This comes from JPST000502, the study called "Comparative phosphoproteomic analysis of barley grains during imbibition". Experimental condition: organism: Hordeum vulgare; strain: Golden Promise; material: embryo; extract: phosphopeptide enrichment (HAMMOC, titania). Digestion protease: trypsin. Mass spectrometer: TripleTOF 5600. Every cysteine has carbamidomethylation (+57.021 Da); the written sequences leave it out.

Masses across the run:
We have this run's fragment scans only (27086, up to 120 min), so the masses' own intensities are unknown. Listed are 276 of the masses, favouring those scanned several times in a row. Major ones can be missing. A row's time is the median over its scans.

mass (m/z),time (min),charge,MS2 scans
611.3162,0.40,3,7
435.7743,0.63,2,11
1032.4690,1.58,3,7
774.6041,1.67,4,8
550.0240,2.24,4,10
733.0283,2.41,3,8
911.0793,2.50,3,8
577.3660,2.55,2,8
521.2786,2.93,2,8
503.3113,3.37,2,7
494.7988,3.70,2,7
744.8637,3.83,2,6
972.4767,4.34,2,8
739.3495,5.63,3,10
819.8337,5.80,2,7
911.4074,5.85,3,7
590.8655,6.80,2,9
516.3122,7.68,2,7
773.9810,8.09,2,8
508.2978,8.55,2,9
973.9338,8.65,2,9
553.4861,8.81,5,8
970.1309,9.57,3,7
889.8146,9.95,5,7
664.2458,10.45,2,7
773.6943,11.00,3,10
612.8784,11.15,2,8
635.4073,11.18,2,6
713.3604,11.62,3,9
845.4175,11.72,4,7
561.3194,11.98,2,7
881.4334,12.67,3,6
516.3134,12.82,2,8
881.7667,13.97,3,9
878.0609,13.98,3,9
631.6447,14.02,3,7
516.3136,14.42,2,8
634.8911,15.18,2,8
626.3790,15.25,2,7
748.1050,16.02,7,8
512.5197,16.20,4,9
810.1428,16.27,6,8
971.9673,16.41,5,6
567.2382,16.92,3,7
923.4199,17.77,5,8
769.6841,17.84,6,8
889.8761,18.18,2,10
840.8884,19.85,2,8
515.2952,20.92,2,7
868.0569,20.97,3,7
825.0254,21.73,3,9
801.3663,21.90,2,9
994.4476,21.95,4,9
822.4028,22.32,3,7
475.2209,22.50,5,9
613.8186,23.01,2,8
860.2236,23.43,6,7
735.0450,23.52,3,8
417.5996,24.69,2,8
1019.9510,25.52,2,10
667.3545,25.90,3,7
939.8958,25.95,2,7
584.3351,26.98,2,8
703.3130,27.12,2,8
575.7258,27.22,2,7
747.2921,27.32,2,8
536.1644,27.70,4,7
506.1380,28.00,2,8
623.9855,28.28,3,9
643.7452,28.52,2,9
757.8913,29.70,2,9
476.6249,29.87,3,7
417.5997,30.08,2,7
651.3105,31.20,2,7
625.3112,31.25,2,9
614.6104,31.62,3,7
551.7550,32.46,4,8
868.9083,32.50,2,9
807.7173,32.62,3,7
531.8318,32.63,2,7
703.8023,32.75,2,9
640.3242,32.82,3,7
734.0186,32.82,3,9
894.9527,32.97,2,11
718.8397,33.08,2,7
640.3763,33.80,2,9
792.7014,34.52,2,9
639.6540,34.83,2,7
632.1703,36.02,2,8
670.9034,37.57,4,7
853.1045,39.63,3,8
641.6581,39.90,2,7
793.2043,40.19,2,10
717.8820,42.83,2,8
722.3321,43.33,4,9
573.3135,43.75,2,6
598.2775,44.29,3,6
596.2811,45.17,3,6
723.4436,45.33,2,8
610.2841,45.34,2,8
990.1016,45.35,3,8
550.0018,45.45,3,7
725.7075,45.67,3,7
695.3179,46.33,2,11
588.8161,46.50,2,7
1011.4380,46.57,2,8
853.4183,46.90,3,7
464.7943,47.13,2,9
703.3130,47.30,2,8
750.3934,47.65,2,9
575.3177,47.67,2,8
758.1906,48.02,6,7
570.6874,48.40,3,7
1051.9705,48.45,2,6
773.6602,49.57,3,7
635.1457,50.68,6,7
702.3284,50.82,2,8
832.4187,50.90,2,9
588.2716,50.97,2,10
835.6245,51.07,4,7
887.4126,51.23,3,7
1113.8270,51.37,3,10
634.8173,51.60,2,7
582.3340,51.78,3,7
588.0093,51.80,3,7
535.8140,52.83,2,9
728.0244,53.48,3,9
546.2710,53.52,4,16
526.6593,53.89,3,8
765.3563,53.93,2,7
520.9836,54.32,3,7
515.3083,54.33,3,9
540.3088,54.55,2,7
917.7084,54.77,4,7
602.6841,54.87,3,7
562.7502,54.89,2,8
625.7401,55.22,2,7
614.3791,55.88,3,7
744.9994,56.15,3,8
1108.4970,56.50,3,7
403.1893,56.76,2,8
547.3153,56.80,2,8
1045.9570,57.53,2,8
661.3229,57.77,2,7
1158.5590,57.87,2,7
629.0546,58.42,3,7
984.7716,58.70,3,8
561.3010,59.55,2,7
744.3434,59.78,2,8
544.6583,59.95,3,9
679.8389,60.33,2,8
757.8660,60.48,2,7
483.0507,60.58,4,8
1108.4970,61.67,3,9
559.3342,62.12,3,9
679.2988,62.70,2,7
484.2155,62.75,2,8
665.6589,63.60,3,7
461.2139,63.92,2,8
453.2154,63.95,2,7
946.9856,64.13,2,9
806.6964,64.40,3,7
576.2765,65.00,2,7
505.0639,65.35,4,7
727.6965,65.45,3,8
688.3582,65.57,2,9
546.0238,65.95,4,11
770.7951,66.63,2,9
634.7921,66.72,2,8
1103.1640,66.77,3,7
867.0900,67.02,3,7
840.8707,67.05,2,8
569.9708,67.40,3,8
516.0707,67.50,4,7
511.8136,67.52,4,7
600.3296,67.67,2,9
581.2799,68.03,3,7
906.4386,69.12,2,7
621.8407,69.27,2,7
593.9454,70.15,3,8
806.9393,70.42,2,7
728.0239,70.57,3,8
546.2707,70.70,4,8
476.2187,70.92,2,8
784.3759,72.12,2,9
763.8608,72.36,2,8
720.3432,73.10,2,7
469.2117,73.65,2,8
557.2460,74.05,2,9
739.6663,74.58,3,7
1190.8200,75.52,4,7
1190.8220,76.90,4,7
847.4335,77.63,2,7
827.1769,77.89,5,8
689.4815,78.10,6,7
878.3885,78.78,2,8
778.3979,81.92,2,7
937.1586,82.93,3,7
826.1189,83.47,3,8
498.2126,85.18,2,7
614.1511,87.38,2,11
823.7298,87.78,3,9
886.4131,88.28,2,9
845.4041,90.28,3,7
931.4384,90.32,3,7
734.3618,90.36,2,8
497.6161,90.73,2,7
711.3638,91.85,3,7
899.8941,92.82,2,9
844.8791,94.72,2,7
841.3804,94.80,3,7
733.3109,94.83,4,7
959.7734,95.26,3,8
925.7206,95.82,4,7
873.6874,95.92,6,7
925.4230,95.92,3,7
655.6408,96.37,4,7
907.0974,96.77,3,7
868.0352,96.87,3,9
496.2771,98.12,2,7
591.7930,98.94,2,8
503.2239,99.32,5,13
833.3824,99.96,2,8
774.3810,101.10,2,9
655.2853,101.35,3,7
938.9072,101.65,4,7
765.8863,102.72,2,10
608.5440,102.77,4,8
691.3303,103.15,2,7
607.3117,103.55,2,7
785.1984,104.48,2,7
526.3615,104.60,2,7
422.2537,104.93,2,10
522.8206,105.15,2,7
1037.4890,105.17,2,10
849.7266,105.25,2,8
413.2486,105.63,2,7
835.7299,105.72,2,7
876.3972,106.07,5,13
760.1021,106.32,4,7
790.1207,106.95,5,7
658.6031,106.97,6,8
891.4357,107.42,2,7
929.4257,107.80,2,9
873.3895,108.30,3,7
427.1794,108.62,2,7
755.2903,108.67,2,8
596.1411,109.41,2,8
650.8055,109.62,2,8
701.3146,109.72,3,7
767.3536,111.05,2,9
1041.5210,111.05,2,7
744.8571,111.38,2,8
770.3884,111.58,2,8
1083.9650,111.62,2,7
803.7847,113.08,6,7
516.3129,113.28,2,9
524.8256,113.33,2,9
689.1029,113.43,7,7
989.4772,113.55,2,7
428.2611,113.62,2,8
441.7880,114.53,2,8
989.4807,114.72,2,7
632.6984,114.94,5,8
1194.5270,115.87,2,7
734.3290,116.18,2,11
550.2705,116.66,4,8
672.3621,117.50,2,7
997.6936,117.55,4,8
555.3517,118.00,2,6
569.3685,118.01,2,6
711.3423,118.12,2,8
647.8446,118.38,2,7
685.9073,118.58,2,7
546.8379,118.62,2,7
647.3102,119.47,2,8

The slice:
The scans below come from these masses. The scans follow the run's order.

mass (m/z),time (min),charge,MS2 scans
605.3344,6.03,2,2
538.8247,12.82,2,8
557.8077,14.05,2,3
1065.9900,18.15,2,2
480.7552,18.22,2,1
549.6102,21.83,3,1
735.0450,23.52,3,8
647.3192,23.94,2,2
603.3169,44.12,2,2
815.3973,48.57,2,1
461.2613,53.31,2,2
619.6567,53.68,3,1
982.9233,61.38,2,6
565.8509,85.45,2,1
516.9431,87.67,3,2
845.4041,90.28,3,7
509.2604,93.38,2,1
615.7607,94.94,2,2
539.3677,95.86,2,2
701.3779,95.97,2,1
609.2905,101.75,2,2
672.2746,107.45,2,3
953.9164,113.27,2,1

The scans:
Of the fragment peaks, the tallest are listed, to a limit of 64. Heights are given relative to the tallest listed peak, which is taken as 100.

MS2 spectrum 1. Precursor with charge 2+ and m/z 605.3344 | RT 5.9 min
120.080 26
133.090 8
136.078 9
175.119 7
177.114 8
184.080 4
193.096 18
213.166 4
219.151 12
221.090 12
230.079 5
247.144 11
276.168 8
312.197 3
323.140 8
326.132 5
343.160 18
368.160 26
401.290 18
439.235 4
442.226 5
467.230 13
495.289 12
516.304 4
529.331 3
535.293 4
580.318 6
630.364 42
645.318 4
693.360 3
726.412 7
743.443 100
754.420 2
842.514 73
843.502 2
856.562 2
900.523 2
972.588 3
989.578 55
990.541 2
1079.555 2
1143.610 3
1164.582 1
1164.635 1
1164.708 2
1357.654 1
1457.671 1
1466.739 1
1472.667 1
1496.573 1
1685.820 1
Likeliest peptide: GYFVLNDILR
Reliability: 0.99
Other possibilities: nothing close
Matched peaks:
m/z 175.119: y(1)
m/z 401.290: y(3)
m/z 516.304: y(4)
m/z 630.364: y(5)
m/z 743.443: y(6)
m/z 842.514: y(7)
m/z 989.578: y(8)
m/z 495.289: y(8)²⁺
m/z 221.090: b(2)
m/z 368.160: b(3)
m/z 467.230: b(4)
m/z 580.318: b(5)
m/z 726.412: y(6)-NH3
m/z 193.096: a(2)
m/z 439.235: a(4)
m/z 219.151: int FV-CO
m/z 230.079: int ND
m/z 247.144: int FV
m/z 343.160: int LND
m/z 120.080: imm F
m/z 136.078: imm Y

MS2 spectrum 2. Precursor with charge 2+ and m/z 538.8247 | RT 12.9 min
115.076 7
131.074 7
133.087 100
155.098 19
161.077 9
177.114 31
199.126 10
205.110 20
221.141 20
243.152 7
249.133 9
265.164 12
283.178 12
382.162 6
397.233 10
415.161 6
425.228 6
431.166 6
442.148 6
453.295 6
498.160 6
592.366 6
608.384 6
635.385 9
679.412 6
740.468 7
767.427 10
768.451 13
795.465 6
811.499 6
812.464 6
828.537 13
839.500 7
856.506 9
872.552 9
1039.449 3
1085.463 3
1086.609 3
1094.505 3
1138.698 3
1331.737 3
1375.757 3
Likeliest peptide: no reliable match

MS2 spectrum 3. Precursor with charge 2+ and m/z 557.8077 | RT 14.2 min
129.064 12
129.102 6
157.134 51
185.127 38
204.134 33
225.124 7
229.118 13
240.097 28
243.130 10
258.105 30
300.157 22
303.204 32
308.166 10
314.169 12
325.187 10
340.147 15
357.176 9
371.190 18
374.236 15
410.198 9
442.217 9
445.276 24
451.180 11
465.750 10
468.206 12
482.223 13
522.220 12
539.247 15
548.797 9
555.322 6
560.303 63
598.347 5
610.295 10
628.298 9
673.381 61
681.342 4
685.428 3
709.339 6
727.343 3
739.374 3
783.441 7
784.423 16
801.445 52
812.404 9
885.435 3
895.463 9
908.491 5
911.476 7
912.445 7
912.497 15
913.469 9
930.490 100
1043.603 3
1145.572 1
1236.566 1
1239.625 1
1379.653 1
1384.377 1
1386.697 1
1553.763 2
Likeliest peptide: ALEQLDAAVGK
Reliability: 0.99
Other possibilities: nothing close
Matched peaks:
m/z 204.134: y(2)
m/z 303.204: y(3)
m/z 374.236: y(4)
m/z 445.276: y(5)
m/z 560.303: y(6)
m/z 673.381: y(7)
m/z 801.445: y(8)
m/z 930.490: y(9)
m/z 465.750: y(9)²⁺
m/z 185.127: b(2)
m/z 314.169: b(3)
m/z 555.322: b(5)
m/z 812.404: b(8)
m/z 911.476: b(9)
m/z 129.102: y(1)-H2O
m/z 783.441: y(8)-H2O
m/z 784.423: y(8)-NH3
m/z 913.469: y(9)-NH3
m/z 157.134: a(2)
m/z 548.797: p-H2O²⁺
m/z 229.118: int LD
m/z 300.157: int LDA
m/z 357.176: int QLD
m/z 371.190: int LEQ

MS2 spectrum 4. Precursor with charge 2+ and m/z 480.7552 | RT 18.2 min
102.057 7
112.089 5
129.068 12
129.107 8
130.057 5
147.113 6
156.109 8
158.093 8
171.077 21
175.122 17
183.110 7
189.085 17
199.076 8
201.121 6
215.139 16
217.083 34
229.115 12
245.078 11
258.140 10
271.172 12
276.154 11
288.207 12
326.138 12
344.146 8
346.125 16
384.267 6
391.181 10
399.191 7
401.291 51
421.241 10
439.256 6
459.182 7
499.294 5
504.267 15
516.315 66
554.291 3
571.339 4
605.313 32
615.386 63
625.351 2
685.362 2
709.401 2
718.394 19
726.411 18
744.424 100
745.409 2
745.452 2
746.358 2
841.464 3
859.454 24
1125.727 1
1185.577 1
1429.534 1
Likeliest peptide: TDEVDLLR
Reliability: 0.99
Other possibilities: nothing close
Matched peaks:
m/z 175.122: y(1)
m/z 288.207: y(2)
m/z 401.291: y(3)
m/z 516.315: y(4)
m/z 615.386: y(5)
m/z 744.424: y(6)
m/z 859.454: y(7)
m/z 217.083: b(2)
m/z 346.125: b(3)
m/z 158.093: y(1)-NH3
m/z 271.172: y(2)-NH3
m/z 384.267: y(3)-NH3
m/z 499.294: y(4)-NH3
m/z 726.411: y(6)-H2O
m/z 189.085: a(2)
m/z 245.078: int DE
m/z 326.138: int DEV-H2O
m/z 344.146: int DEV
m/z 102.057: imm E

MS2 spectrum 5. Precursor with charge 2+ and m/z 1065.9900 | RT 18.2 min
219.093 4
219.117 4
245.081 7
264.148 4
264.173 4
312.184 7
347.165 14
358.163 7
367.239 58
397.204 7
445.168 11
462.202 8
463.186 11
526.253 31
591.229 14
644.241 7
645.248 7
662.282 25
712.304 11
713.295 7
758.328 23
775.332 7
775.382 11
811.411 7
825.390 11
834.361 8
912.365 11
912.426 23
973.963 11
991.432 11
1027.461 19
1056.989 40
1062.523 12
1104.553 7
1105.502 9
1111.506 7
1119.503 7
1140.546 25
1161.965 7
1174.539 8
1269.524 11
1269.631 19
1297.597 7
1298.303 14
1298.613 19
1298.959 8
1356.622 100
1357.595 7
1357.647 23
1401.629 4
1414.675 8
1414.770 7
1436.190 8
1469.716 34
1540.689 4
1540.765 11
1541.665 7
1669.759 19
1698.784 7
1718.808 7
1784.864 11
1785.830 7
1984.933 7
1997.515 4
Likeliest peptide: QAFDEAISELDSLGEESYK
Reliability: 0.99
Other possibilities: nothing close
Matched peaks:
m/z 397.204: y(3)
m/z 526.253: y(4)
m/z 712.304: y(6)
m/z 825.390: y(7)
m/z 912.426: y(8)
m/z 1027.461: y(9)
m/z 1140.546: y(10)
m/z 1356.622: y(12)
m/z 1469.716: y(13)
m/z 1540.765: y(14)
m/z 1669.759: y(15)
m/z 347.165: b(3)
m/z 462.202: b(4)
m/z 591.229: b(5)
m/z 662.282: b(6)
m/z 991.432: b(9)
m/z 1984.933: y(18)-H2O
m/z 445.168: b(4)-NH3
m/z 645.248: b(6)-NH3
m/z 758.328: b(7)-NH3
m/z 1401.629: b(13)-H2O
m/z 1056.989: p-H2O²⁺
m/z 358.163: int ELD

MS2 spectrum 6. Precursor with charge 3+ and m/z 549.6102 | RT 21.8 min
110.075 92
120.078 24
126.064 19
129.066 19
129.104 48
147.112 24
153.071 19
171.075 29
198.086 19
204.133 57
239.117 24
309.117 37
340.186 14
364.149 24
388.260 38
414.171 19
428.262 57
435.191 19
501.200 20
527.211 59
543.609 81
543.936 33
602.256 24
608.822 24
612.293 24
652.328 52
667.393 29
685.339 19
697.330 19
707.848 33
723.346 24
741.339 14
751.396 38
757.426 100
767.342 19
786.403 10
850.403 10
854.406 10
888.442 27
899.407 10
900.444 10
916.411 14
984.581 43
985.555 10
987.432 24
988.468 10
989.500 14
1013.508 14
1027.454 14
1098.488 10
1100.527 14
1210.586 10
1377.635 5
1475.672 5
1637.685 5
Likeliest peptide: QSQSGGLTHTFDAIGK
Reliability: 0.99
Other possibilities: nothing close
Matched peaks:
m/z 147.112: y(1)
m/z 204.133: y(2)
m/z 388.260: y(4)
m/z 751.396: y(7)
m/z 888.442: y(8)
m/z 989.500: y(9)
m/z 608.822: y(12)²⁺
m/z 652.328: y(13)²⁺
m/z 707.848: y(14)-NH3²⁺
m/z 198.086: b(2)-H2O
m/z 527.211: b(6)-H2O
m/z 741.339: b(8)-H2O
m/z 543.609: p-H2O³⁺
m/z 543.936: p-NH3³⁺
m/z 364.149: int TFD
m/z 120.078: imm F

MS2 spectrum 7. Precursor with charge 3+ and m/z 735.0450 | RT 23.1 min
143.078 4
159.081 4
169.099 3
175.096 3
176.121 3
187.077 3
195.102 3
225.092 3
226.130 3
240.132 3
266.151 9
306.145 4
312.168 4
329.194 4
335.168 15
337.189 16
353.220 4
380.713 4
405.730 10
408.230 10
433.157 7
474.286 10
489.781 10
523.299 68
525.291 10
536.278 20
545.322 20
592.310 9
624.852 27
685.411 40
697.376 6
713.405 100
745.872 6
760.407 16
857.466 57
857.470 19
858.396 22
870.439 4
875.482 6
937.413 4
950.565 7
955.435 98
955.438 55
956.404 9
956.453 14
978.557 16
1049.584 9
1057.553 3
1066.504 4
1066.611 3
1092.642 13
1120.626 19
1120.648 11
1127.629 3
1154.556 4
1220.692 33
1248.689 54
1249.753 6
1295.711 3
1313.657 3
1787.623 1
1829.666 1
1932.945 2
Likeliest peptide: RFAVAPAPPAAAQPPAS[+79.9663]PPPGR
Reliability: 0.99
Other possibilities: nothing close
Matched peaks:
m/z 329.194: y(3)
m/z 523.299: y(5)
m/z 858.396: y(8)
m/z 955.438: y(9)
m/z 1154.556: y(11)
m/z 745.872: y(15)²⁺
m/z 474.286: b(4)
m/z 545.322: b(5)
m/z 713.405: b(7)
m/z 405.730: b(8)²⁺
m/z 978.557: b(10)
m/z 489.781: b(10)²⁺
m/z 1049.584: b(11)
m/z 525.291: b(11)²⁺
m/z 1120.626: b(12)
m/z 1248.689: b(13)
m/z 624.852: b(13)²⁺
m/z 312.168: y(3)-NH3
m/z 592.310: y(6)-H3PO4
m/z 760.407: y(8)-H3PO4
m/z 380.713: y(8)-H3PO4²⁺
m/z 857.466: y(9)-H3PO4
m/z 937.413: y(9)-H2O
m/z 1295.711: y(14)-H3PO4
m/z 950.565: a(10)
m/z 1220.692: a(13)
m/z 169.099: int AP
m/z 266.151: int PAP
m/z 337.189: int APAP

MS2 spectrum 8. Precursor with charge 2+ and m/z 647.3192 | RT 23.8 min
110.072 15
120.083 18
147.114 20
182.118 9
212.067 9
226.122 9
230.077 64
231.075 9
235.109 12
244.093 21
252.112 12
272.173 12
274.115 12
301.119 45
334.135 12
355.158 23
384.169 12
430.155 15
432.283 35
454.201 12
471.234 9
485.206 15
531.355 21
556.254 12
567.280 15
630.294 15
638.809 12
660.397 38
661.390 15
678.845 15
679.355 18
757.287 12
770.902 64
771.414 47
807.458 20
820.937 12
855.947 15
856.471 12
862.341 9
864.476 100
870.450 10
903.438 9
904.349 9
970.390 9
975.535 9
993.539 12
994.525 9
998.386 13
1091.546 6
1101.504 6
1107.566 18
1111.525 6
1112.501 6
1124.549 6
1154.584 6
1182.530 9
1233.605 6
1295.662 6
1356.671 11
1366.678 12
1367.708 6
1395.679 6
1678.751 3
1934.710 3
Likeliest peptide: ADNEGFEVSVVK
Reliability: 0.99
Other possibilities: nothing close
Matched peaks:
m/z 147.114: y(1)
m/z 432.283: y(4)
m/z 531.355: y(5)
m/z 660.397: y(6)
m/z 807.458: y(7)
m/z 864.476: y(8)
m/z 993.539: y(9)
m/z 1107.566: y(10)
m/z 301.119: b(3)
m/z 430.155: b(4)
m/z 862.341: b(8)
m/z 638.809: p-NH3²⁺
m/z 120.083: imm F

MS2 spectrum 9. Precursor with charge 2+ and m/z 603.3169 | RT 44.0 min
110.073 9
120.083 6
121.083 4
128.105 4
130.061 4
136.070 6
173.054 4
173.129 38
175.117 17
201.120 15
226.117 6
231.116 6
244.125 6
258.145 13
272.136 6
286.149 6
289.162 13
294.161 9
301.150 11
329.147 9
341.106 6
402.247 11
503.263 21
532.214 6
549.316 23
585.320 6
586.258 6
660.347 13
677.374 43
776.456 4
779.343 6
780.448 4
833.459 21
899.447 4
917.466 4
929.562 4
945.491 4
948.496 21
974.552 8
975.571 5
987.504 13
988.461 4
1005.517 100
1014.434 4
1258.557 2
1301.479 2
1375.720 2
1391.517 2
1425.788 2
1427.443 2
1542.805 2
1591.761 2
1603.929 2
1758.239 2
Likeliest peptide: not identified

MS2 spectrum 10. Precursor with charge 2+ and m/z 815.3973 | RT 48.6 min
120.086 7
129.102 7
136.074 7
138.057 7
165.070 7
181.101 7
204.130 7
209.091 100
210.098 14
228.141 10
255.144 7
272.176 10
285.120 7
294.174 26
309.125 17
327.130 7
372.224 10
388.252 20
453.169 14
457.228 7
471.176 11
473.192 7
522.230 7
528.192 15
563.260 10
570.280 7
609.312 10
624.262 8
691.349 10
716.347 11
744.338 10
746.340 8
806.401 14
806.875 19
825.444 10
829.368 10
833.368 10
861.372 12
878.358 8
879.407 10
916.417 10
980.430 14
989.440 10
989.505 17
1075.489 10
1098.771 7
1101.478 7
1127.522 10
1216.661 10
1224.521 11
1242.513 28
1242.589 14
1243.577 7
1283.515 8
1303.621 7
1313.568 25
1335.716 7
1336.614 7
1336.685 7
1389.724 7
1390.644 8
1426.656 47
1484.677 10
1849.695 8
Relative to scan 6, the neutral mass is about 17.03 Da lighter. Shared peaks include scan 6's y(2), y(4) and y(9).
Likeliest peptide: [-17.0265]-QSQSGGLTHTFDAIGK
Reliability: 0.99
Other possibilities: nothing close
Matched peaks:
m/z 204.130: y(2)
m/z 388.252: y(4)
m/z 989.505: y(9)
m/z 327.130: b(3)
m/z 471.176: b(5)
m/z 879.407: b(9)
m/z 980.430: b(10)
m/z 1127.522: b(11)
m/z 1313.568: b(13)
m/z 1426.656: b(14)
m/z 129.102: y(1)-H2O
m/z 309.125: b(3)-H2O
m/z 453.169: b(5)-H2O
m/z 624.262: b(7)-NH3
m/z 861.372: b(9)-H2O
m/z 1224.521: b(12)-H2O
m/z 806.401: p-H2O²⁺
m/z 806.875: p-NH3²⁺

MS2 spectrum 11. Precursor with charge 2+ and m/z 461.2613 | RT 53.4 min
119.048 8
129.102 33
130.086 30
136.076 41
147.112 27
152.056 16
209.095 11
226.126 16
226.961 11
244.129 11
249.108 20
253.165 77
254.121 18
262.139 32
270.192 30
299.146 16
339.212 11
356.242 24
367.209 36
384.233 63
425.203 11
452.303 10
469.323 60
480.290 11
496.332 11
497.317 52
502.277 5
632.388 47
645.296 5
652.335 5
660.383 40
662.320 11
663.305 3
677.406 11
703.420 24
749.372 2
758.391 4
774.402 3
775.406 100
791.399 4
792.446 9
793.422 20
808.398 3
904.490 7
Likeliest peptide: no confident match

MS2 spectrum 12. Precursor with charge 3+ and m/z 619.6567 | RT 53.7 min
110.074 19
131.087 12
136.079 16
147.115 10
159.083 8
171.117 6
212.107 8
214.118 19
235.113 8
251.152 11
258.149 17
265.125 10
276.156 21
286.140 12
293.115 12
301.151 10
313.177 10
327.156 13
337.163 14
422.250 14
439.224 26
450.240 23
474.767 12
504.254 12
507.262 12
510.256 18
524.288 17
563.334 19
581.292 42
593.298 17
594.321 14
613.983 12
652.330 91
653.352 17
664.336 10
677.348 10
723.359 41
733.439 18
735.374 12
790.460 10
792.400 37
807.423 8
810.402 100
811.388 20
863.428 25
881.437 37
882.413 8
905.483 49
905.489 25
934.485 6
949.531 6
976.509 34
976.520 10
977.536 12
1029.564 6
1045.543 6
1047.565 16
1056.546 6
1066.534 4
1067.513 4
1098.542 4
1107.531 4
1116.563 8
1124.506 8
Likeliest peptide: LGAAHLGLGDAASAAAAYEK
Reliability: 0.99
Other possibilities: nothing close
Matched peaks:
m/z 147.115: y(1)
m/z 276.156: y(2)
m/z 439.224: y(3)
m/z 510.256: y(4)
m/z 581.292: y(5)
m/z 652.330: y(6)
m/z 723.359: y(7)
m/z 810.402: y(8)
m/z 881.437: y(9)
m/z 1067.513: y(11)
m/z 1124.506: y(12)
m/z 450.240: b(5)
m/z 563.334: b(6)
m/z 733.439: b(8)
m/z 790.460: b(9)
m/z 905.483: b(10)
m/z 976.520: b(11)
m/z 1047.565: b(12)
m/z 524.288: b(12)²⁺
m/z 258.149: y(2)-H2O
m/z 792.400: y(8)-H2O
m/z 863.428: y(9)-H2O
m/z 1029.564: b(12)-H2O
m/z 1116.563: b(13)-H2O
m/z 594.321: b(14)-H2O²⁺
m/z 422.250: a(5)
m/z 613.983: p-NH3³⁺
m/z 214.118: int AAA
m/z 251.152: int HL
m/z 286.140: int LGD
m/z 293.115: int YE
m/z 301.151: int AASA
m/z 337.163: int GAAH
m/z 110.074: imm H

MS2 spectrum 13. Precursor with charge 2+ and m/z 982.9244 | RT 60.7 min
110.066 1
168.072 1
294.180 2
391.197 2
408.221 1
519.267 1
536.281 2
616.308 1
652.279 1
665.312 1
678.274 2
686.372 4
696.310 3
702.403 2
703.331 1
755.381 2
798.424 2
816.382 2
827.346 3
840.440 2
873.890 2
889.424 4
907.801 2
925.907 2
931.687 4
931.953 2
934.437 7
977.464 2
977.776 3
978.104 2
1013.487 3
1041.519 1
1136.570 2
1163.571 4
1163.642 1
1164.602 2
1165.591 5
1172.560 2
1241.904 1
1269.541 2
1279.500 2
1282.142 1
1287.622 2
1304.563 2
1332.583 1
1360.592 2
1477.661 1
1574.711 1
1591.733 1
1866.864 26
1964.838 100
Likeliest peptide: AFPRVDS[+79.9663]EGVMCGANFK
Reliability: 0.90
Other possibilities: nothing close
Matched peaks:
m/z 294.180: y(2)
m/z 408.221: y(3)
m/z 536.281: y(5)
m/z 696.310: y(6)
m/z 827.346: y(7)
m/z 1279.500: y(11)
m/z 686.372: b(6)
m/z 1269.541: b(11)
m/z 391.197: y(3)-NH3
m/z 755.381: b(7)-H3PO4
m/z 1964.838: p

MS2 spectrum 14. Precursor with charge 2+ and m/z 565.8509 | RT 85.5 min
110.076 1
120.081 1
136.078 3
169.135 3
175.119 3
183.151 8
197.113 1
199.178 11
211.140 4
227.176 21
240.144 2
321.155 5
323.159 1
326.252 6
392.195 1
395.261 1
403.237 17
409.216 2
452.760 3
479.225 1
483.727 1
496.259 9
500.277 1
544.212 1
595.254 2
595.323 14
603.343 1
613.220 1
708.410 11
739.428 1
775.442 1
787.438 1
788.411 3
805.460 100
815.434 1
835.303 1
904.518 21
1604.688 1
Likeliest peptide: LLVPLVSAYR
Reliability: 0.99
Other possibilities: nothing close
Matched peaks:
m/z 175.119: y(1)
m/z 409.216: y(3)
m/z 496.259: y(4)
m/z 595.323: y(5)
m/z 708.410: y(6)
m/z 805.460: y(7)
m/z 403.237: y(7)²⁺
m/z 904.518: y(8)
m/z 452.760: y(8)²⁺
m/z 227.176: b(2)
m/z 321.155: y(2)-NH3
m/z 392.195: y(3)-NH3
m/z 479.225: y(4)-NH3
m/z 787.438: y(7)-H2O
m/z 199.178: a(2)
m/z 136.078: imm Y

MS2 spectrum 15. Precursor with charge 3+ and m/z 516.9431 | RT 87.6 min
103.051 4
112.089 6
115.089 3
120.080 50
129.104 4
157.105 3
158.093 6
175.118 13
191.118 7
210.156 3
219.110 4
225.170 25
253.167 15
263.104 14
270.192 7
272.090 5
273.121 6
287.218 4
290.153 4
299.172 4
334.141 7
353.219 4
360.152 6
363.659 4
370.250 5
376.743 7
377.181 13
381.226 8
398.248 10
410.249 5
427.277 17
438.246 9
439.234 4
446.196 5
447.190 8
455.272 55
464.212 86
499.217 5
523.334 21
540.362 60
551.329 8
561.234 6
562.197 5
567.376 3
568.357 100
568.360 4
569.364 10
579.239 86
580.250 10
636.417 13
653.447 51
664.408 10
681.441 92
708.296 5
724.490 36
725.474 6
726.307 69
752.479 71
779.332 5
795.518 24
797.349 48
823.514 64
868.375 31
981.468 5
Likeliest peptide: RLQGLLAAFDSSDR
Reliability: 0.99
Other possibilities: nothing close
Matched peaks:
m/z 175.118: y(1)
m/z 377.181: y(3)
m/z 464.212: y(4)
m/z 579.239: y(5)
m/z 726.307: y(6)
m/z 363.659: y(6)²⁺
m/z 797.349: y(7)
m/z 868.375: y(8)
m/z 981.468: y(9)
m/z 270.192: b(2)
m/z 398.248: b(3)
m/z 455.272: b(4)
m/z 568.357: b(5)
m/z 681.441: b(6)
m/z 752.479: b(7)
m/z 376.743: b(7)²⁺
m/z 823.514: b(8)
m/z 158.093: y(1)-NH3
m/z 273.121: y(2)-NH3
m/z 360.152: y(3)-NH3
m/z 446.196: y(4)-H2O
m/z 447.190: y(4)-NH3
m/z 561.234: y(5)-H2O
m/z 708.296: y(6)-H2O
m/z 779.332: y(7)-H2O
m/z 253.167: b(2)-NH3
m/z 381.226: b(3)-NH3
m/z 191.118: b(3)-NH3²⁺
m/z 438.246: b(4)-NH3
m/z 551.329: b(5)-NH3
m/z 664.408: b(6)-NH3
m/z 370.250: a(3)
m/z 427.277: a(4)
m/z 540.362: a(5)
m/z 653.447: a(6)
m/z 795.518: a(8)
m/z 263.104: int FD
m/z 299.172: int LQG
m/z 334.141: int AFD
m/z 112.089: imm R-NH3
m/z 120.080: imm F
m/z 569.364: b(5)+i

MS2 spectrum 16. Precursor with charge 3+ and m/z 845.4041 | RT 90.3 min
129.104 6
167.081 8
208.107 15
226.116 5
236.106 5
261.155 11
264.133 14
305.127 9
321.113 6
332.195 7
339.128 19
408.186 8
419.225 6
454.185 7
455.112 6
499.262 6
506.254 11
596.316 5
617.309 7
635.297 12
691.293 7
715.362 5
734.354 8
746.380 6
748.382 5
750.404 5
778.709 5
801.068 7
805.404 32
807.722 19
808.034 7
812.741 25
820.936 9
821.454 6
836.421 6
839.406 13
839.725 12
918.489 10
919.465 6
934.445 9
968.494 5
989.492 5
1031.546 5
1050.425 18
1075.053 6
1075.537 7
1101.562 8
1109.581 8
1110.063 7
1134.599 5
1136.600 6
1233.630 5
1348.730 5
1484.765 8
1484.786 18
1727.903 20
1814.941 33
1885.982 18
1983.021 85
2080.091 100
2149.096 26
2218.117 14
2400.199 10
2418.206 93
Likeliest peptide: [+42.0106]-ASSS[+79.9663]PPASSRPPGPFALGLESSANK
Reliability: 0.95
Other possibilities: nothing close
Matched peaks:
m/z 261.155: y(2)
m/z 332.195: y(3)
m/z 419.225: y(4)
m/z 506.254: y(5)
m/z 635.297: y(6)
m/z 748.382: y(7)
m/z 805.404: y(8)
m/z 918.489: y(9)
m/z 1136.600: y(11)
m/z 1233.630: y(12)
m/z 1484.765: y(15)
m/z 820.936: y(16)²⁺
m/z 1727.903: y(17)
m/z 1814.941: y(18)
m/z 1885.982: y(19)
m/z 1983.021: y(20)
m/z 2080.091: y(21)
m/z 778.709: y(23)³⁺
m/z 807.722: y(24)³⁺
m/z 455.112: b(4)
m/z 1050.425: b(10)
m/z 129.104: y(1)-H2O
m/z 1031.546: y(21)-H2O²⁺
m/z 2149.096: y(22)-H3PO4
m/z 1075.053: y(22)-H3PO4²⁺
m/z 454.185: b(5)-H3PO4
m/z 691.293: b(14)-NH3²⁺
m/z 812.741: p-H3PO4³⁺
m/z 839.406: p-H2O³⁺
m/z 839.725: p-NH3³⁺
m/z 499.262: int PASSR
m/z 596.316: int PPASSR

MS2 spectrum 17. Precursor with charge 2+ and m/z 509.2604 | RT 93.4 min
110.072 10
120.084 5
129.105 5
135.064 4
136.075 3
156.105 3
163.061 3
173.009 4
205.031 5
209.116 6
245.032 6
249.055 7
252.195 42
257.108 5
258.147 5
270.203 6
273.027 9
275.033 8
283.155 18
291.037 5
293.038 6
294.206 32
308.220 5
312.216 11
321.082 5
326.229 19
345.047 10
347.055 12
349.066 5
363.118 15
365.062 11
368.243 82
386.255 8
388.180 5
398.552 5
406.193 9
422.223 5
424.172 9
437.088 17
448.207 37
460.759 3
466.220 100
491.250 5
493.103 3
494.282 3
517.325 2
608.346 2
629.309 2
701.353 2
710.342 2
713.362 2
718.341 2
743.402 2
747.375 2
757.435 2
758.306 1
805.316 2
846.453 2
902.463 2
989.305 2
Likeliest peptide: no reliable match

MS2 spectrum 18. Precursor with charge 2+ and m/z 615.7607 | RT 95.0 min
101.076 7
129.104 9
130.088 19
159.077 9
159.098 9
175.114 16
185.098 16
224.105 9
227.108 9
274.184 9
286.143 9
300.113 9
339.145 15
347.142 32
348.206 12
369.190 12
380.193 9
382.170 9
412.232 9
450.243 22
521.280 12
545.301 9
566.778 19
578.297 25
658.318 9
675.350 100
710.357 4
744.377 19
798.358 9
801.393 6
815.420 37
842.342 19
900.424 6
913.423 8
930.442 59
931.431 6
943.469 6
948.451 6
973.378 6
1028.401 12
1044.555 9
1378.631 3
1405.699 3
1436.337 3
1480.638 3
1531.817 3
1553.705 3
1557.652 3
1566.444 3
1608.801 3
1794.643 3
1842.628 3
Likeliest peptide: TTDAS[+79.9663]PGAFQR
Reliability: 0.99
Other possibilities: nothing close
Matched peaks:
m/z 175.114: y(1)
m/z 450.243: y(3)
m/z 521.280: y(4)
m/z 578.297: y(5)
m/z 675.350: y(6)
m/z 842.342: y(7)
m/z 1028.401: y(9)
m/z 286.143: y(2)-NH3
m/z 658.318: y(6)-NH3
m/z 744.377: y(7)-H3PO4
m/z 815.420: y(8)-H3PO4
m/z 930.442: y(9)-H3PO4
m/z 300.113: b(3)-H2O
m/z 566.778: p-H3PO4²⁺

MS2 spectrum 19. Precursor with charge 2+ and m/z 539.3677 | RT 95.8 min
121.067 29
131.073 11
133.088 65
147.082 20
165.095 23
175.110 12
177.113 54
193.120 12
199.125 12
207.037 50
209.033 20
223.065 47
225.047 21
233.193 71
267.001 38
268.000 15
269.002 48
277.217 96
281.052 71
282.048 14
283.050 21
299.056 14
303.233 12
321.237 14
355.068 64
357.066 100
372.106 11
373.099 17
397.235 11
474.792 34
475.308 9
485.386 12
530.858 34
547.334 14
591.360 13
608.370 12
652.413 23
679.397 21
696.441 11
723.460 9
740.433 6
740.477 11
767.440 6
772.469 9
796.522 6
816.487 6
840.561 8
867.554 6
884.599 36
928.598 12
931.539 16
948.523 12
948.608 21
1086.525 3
Likeliest peptide: KILAVHLRK
Reliability: 0.30
Other possibilities: none of these, probability 0.70
Matched peaks:
m/z 652.413: y(5)
m/z 723.460: y(6)
m/z 530.858: p-NH3²⁺

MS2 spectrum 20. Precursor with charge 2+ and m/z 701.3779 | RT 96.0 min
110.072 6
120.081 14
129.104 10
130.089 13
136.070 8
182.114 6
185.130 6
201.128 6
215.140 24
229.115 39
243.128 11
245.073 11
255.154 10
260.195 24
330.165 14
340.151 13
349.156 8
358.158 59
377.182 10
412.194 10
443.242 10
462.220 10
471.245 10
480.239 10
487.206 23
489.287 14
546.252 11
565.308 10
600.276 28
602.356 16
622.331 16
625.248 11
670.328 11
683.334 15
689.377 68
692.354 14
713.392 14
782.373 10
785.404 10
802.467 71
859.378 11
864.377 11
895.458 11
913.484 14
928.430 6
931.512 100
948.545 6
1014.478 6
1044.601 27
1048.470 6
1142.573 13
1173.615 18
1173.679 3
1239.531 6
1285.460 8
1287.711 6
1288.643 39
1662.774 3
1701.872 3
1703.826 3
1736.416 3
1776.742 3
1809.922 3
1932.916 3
Likeliest peptide: IDELELSINDLK
Reliability: 0.99
Other possibilities: nothing close
Matched peaks:
m/z 260.195: y(2)
m/z 602.356: y(5)
m/z 689.377: y(6)
m/z 802.467: y(7)
m/z 931.512: y(8)
m/z 1044.601: y(9)
m/z 1173.615: y(10)
m/z 1288.643: y(11)
m/z 229.115: b(2)
m/z 358.158: b(3)
m/z 471.245: b(4)
m/z 600.276: b(5)
m/z 913.484: b(8)
m/z 1142.573: b(10)
m/z 340.151: b(3)-H2O
m/z 895.458: b(8)-H2O
m/z 330.165: a(3)

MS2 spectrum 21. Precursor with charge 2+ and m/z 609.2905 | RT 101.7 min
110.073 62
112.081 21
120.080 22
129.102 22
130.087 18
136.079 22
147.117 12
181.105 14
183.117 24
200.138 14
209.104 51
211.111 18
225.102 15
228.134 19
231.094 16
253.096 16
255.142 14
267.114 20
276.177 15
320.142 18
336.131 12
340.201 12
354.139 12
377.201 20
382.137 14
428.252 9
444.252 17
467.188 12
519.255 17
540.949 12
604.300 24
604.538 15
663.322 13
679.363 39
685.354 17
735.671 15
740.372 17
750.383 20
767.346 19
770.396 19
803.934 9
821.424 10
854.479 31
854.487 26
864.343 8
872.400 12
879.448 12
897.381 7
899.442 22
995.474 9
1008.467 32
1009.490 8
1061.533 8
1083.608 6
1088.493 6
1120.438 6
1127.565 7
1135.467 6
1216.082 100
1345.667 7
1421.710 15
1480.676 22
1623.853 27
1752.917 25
Likeliest peptide: AHEEAPFYPR picked at isotope +1
Reliability: 0.60
Other possibilities: none of these, probability 0.40
Matched peaks:
m/z 679.363: y(5)
m/z 750.383: y(6)
m/z 879.448: y(7)
m/z 1008.467: y(8)
m/z 209.104: b(2)
m/z 467.188: b(4)
m/z 255.142: y(2)-NH3
m/z 320.142: b(3)-H2O
m/z 181.105: a(2)
m/z 110.073: imm H
m/z 120.080: imm F

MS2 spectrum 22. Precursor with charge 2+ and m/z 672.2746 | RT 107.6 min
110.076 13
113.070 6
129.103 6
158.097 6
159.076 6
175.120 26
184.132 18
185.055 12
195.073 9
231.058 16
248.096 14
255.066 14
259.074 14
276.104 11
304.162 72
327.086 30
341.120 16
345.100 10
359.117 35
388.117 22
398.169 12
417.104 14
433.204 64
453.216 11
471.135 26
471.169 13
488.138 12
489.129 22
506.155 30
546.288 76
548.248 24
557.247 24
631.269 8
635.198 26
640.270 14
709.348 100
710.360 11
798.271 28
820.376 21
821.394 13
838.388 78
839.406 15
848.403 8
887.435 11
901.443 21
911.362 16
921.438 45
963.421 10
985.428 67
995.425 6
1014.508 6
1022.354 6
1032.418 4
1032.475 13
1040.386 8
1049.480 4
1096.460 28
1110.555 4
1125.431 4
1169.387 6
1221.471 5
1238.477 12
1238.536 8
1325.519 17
Likeliest peptide: DDQM[+15.9949]EYLEER
Reliability: 0.99
Other possibilities: nothing close
Matched peaks:
m/z 175.120: y(1)
m/z 304.162: y(2)
m/z 433.204: y(3)
m/z 546.288: y(4)
m/z 709.348: y(5)
m/z 838.388: y(6)
m/z 985.428: y(7)
m/z 557.247: y(8)²⁺
m/z 231.058: b(2)
m/z 359.117: b(3)
m/z 506.155: b(4)
m/z 635.198: b(5)
m/z 1040.386: b(8)
m/z 820.376: y(6)-H2O
m/z 1096.460: y(8)-NH3
m/z 548.248: y(8)-H2O²⁺
m/z 489.129: b(4)-NH3
m/z 276.104: int QM[+15.9949]

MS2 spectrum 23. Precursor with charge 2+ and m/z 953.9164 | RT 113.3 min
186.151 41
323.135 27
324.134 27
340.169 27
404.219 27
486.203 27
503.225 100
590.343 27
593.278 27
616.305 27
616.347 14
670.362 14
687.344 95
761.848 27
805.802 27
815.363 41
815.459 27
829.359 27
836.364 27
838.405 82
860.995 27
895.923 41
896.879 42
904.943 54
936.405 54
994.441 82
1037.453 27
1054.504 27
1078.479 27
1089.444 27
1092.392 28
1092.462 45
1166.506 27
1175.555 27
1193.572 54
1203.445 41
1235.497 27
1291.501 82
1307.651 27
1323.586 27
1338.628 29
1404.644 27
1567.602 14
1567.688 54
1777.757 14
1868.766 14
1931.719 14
Likeliest peptide: NPQYIAQSS[+79.9663]PSYSQTR
Reliability: 0.65
Other possibilities: NPQYIAQS[+79.9663]SPSYSQTR, probability 0.30
Matched peaks (first sequence):
m/z 404.219: y(3)
m/z 838.405: y(7)
m/z 1567.688: y(13)
m/z 503.225: b(4)
m/z 616.305: b(5)
m/z 687.344: b(6)
m/z 1166.506: b(10)
m/z 994.441: y(9)-H3PO4
m/z 1203.445: y(10)-NH3
m/z 1193.572: y(11)-H3PO4
m/z 323.135: b(3)-NH3
m/z 486.203: b(4)-NH3
m/z 1235.497: b(11)-H2O
m/z 904.943: p-H3PO4²⁺

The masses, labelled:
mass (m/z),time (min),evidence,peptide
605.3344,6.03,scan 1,GYFVLNDILR
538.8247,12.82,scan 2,unlabelled
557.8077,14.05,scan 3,ALEQLDAAVGK
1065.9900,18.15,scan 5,QAFDEAISELDSLGEESYK
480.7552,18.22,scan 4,TDEVDLLR
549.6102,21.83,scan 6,QSQSGGLTHTFDAIGK
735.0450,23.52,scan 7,RFAVAPAPPAAAQPPAS[+79.9663]PPPGR
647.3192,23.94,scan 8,ADNEGFEVSVVK
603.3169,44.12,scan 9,unlabelled
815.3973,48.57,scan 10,[-17.0265]-QSQSGGLTHTFDAIGK
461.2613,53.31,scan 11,unlabelled
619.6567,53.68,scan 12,LGAAHLGLGDAASAAAAYEK
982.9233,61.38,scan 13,AFPRVDS[+79.9663]EGVMCGANFK
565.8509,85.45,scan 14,LLVPLVSAYR
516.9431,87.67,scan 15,RLQGLLAAFDSSDR
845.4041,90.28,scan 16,[+42.0106]-ASSS[+79.9663]PPASSRPPGPFALGLESSANK
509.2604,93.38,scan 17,unlabelled
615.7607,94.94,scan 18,TTDAS[+79.9663]PGAFQR
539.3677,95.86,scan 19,KILAVHLRK (only a guess)
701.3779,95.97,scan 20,IDELELSINDLK
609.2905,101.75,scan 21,AHEEAPFYPR picked at isotope +1 (uncertain)
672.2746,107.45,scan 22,DDQM[+15.9949]EYLEER
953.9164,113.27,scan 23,NPQYIAQSS[+79.9663]PSYSQTR (site uncertain)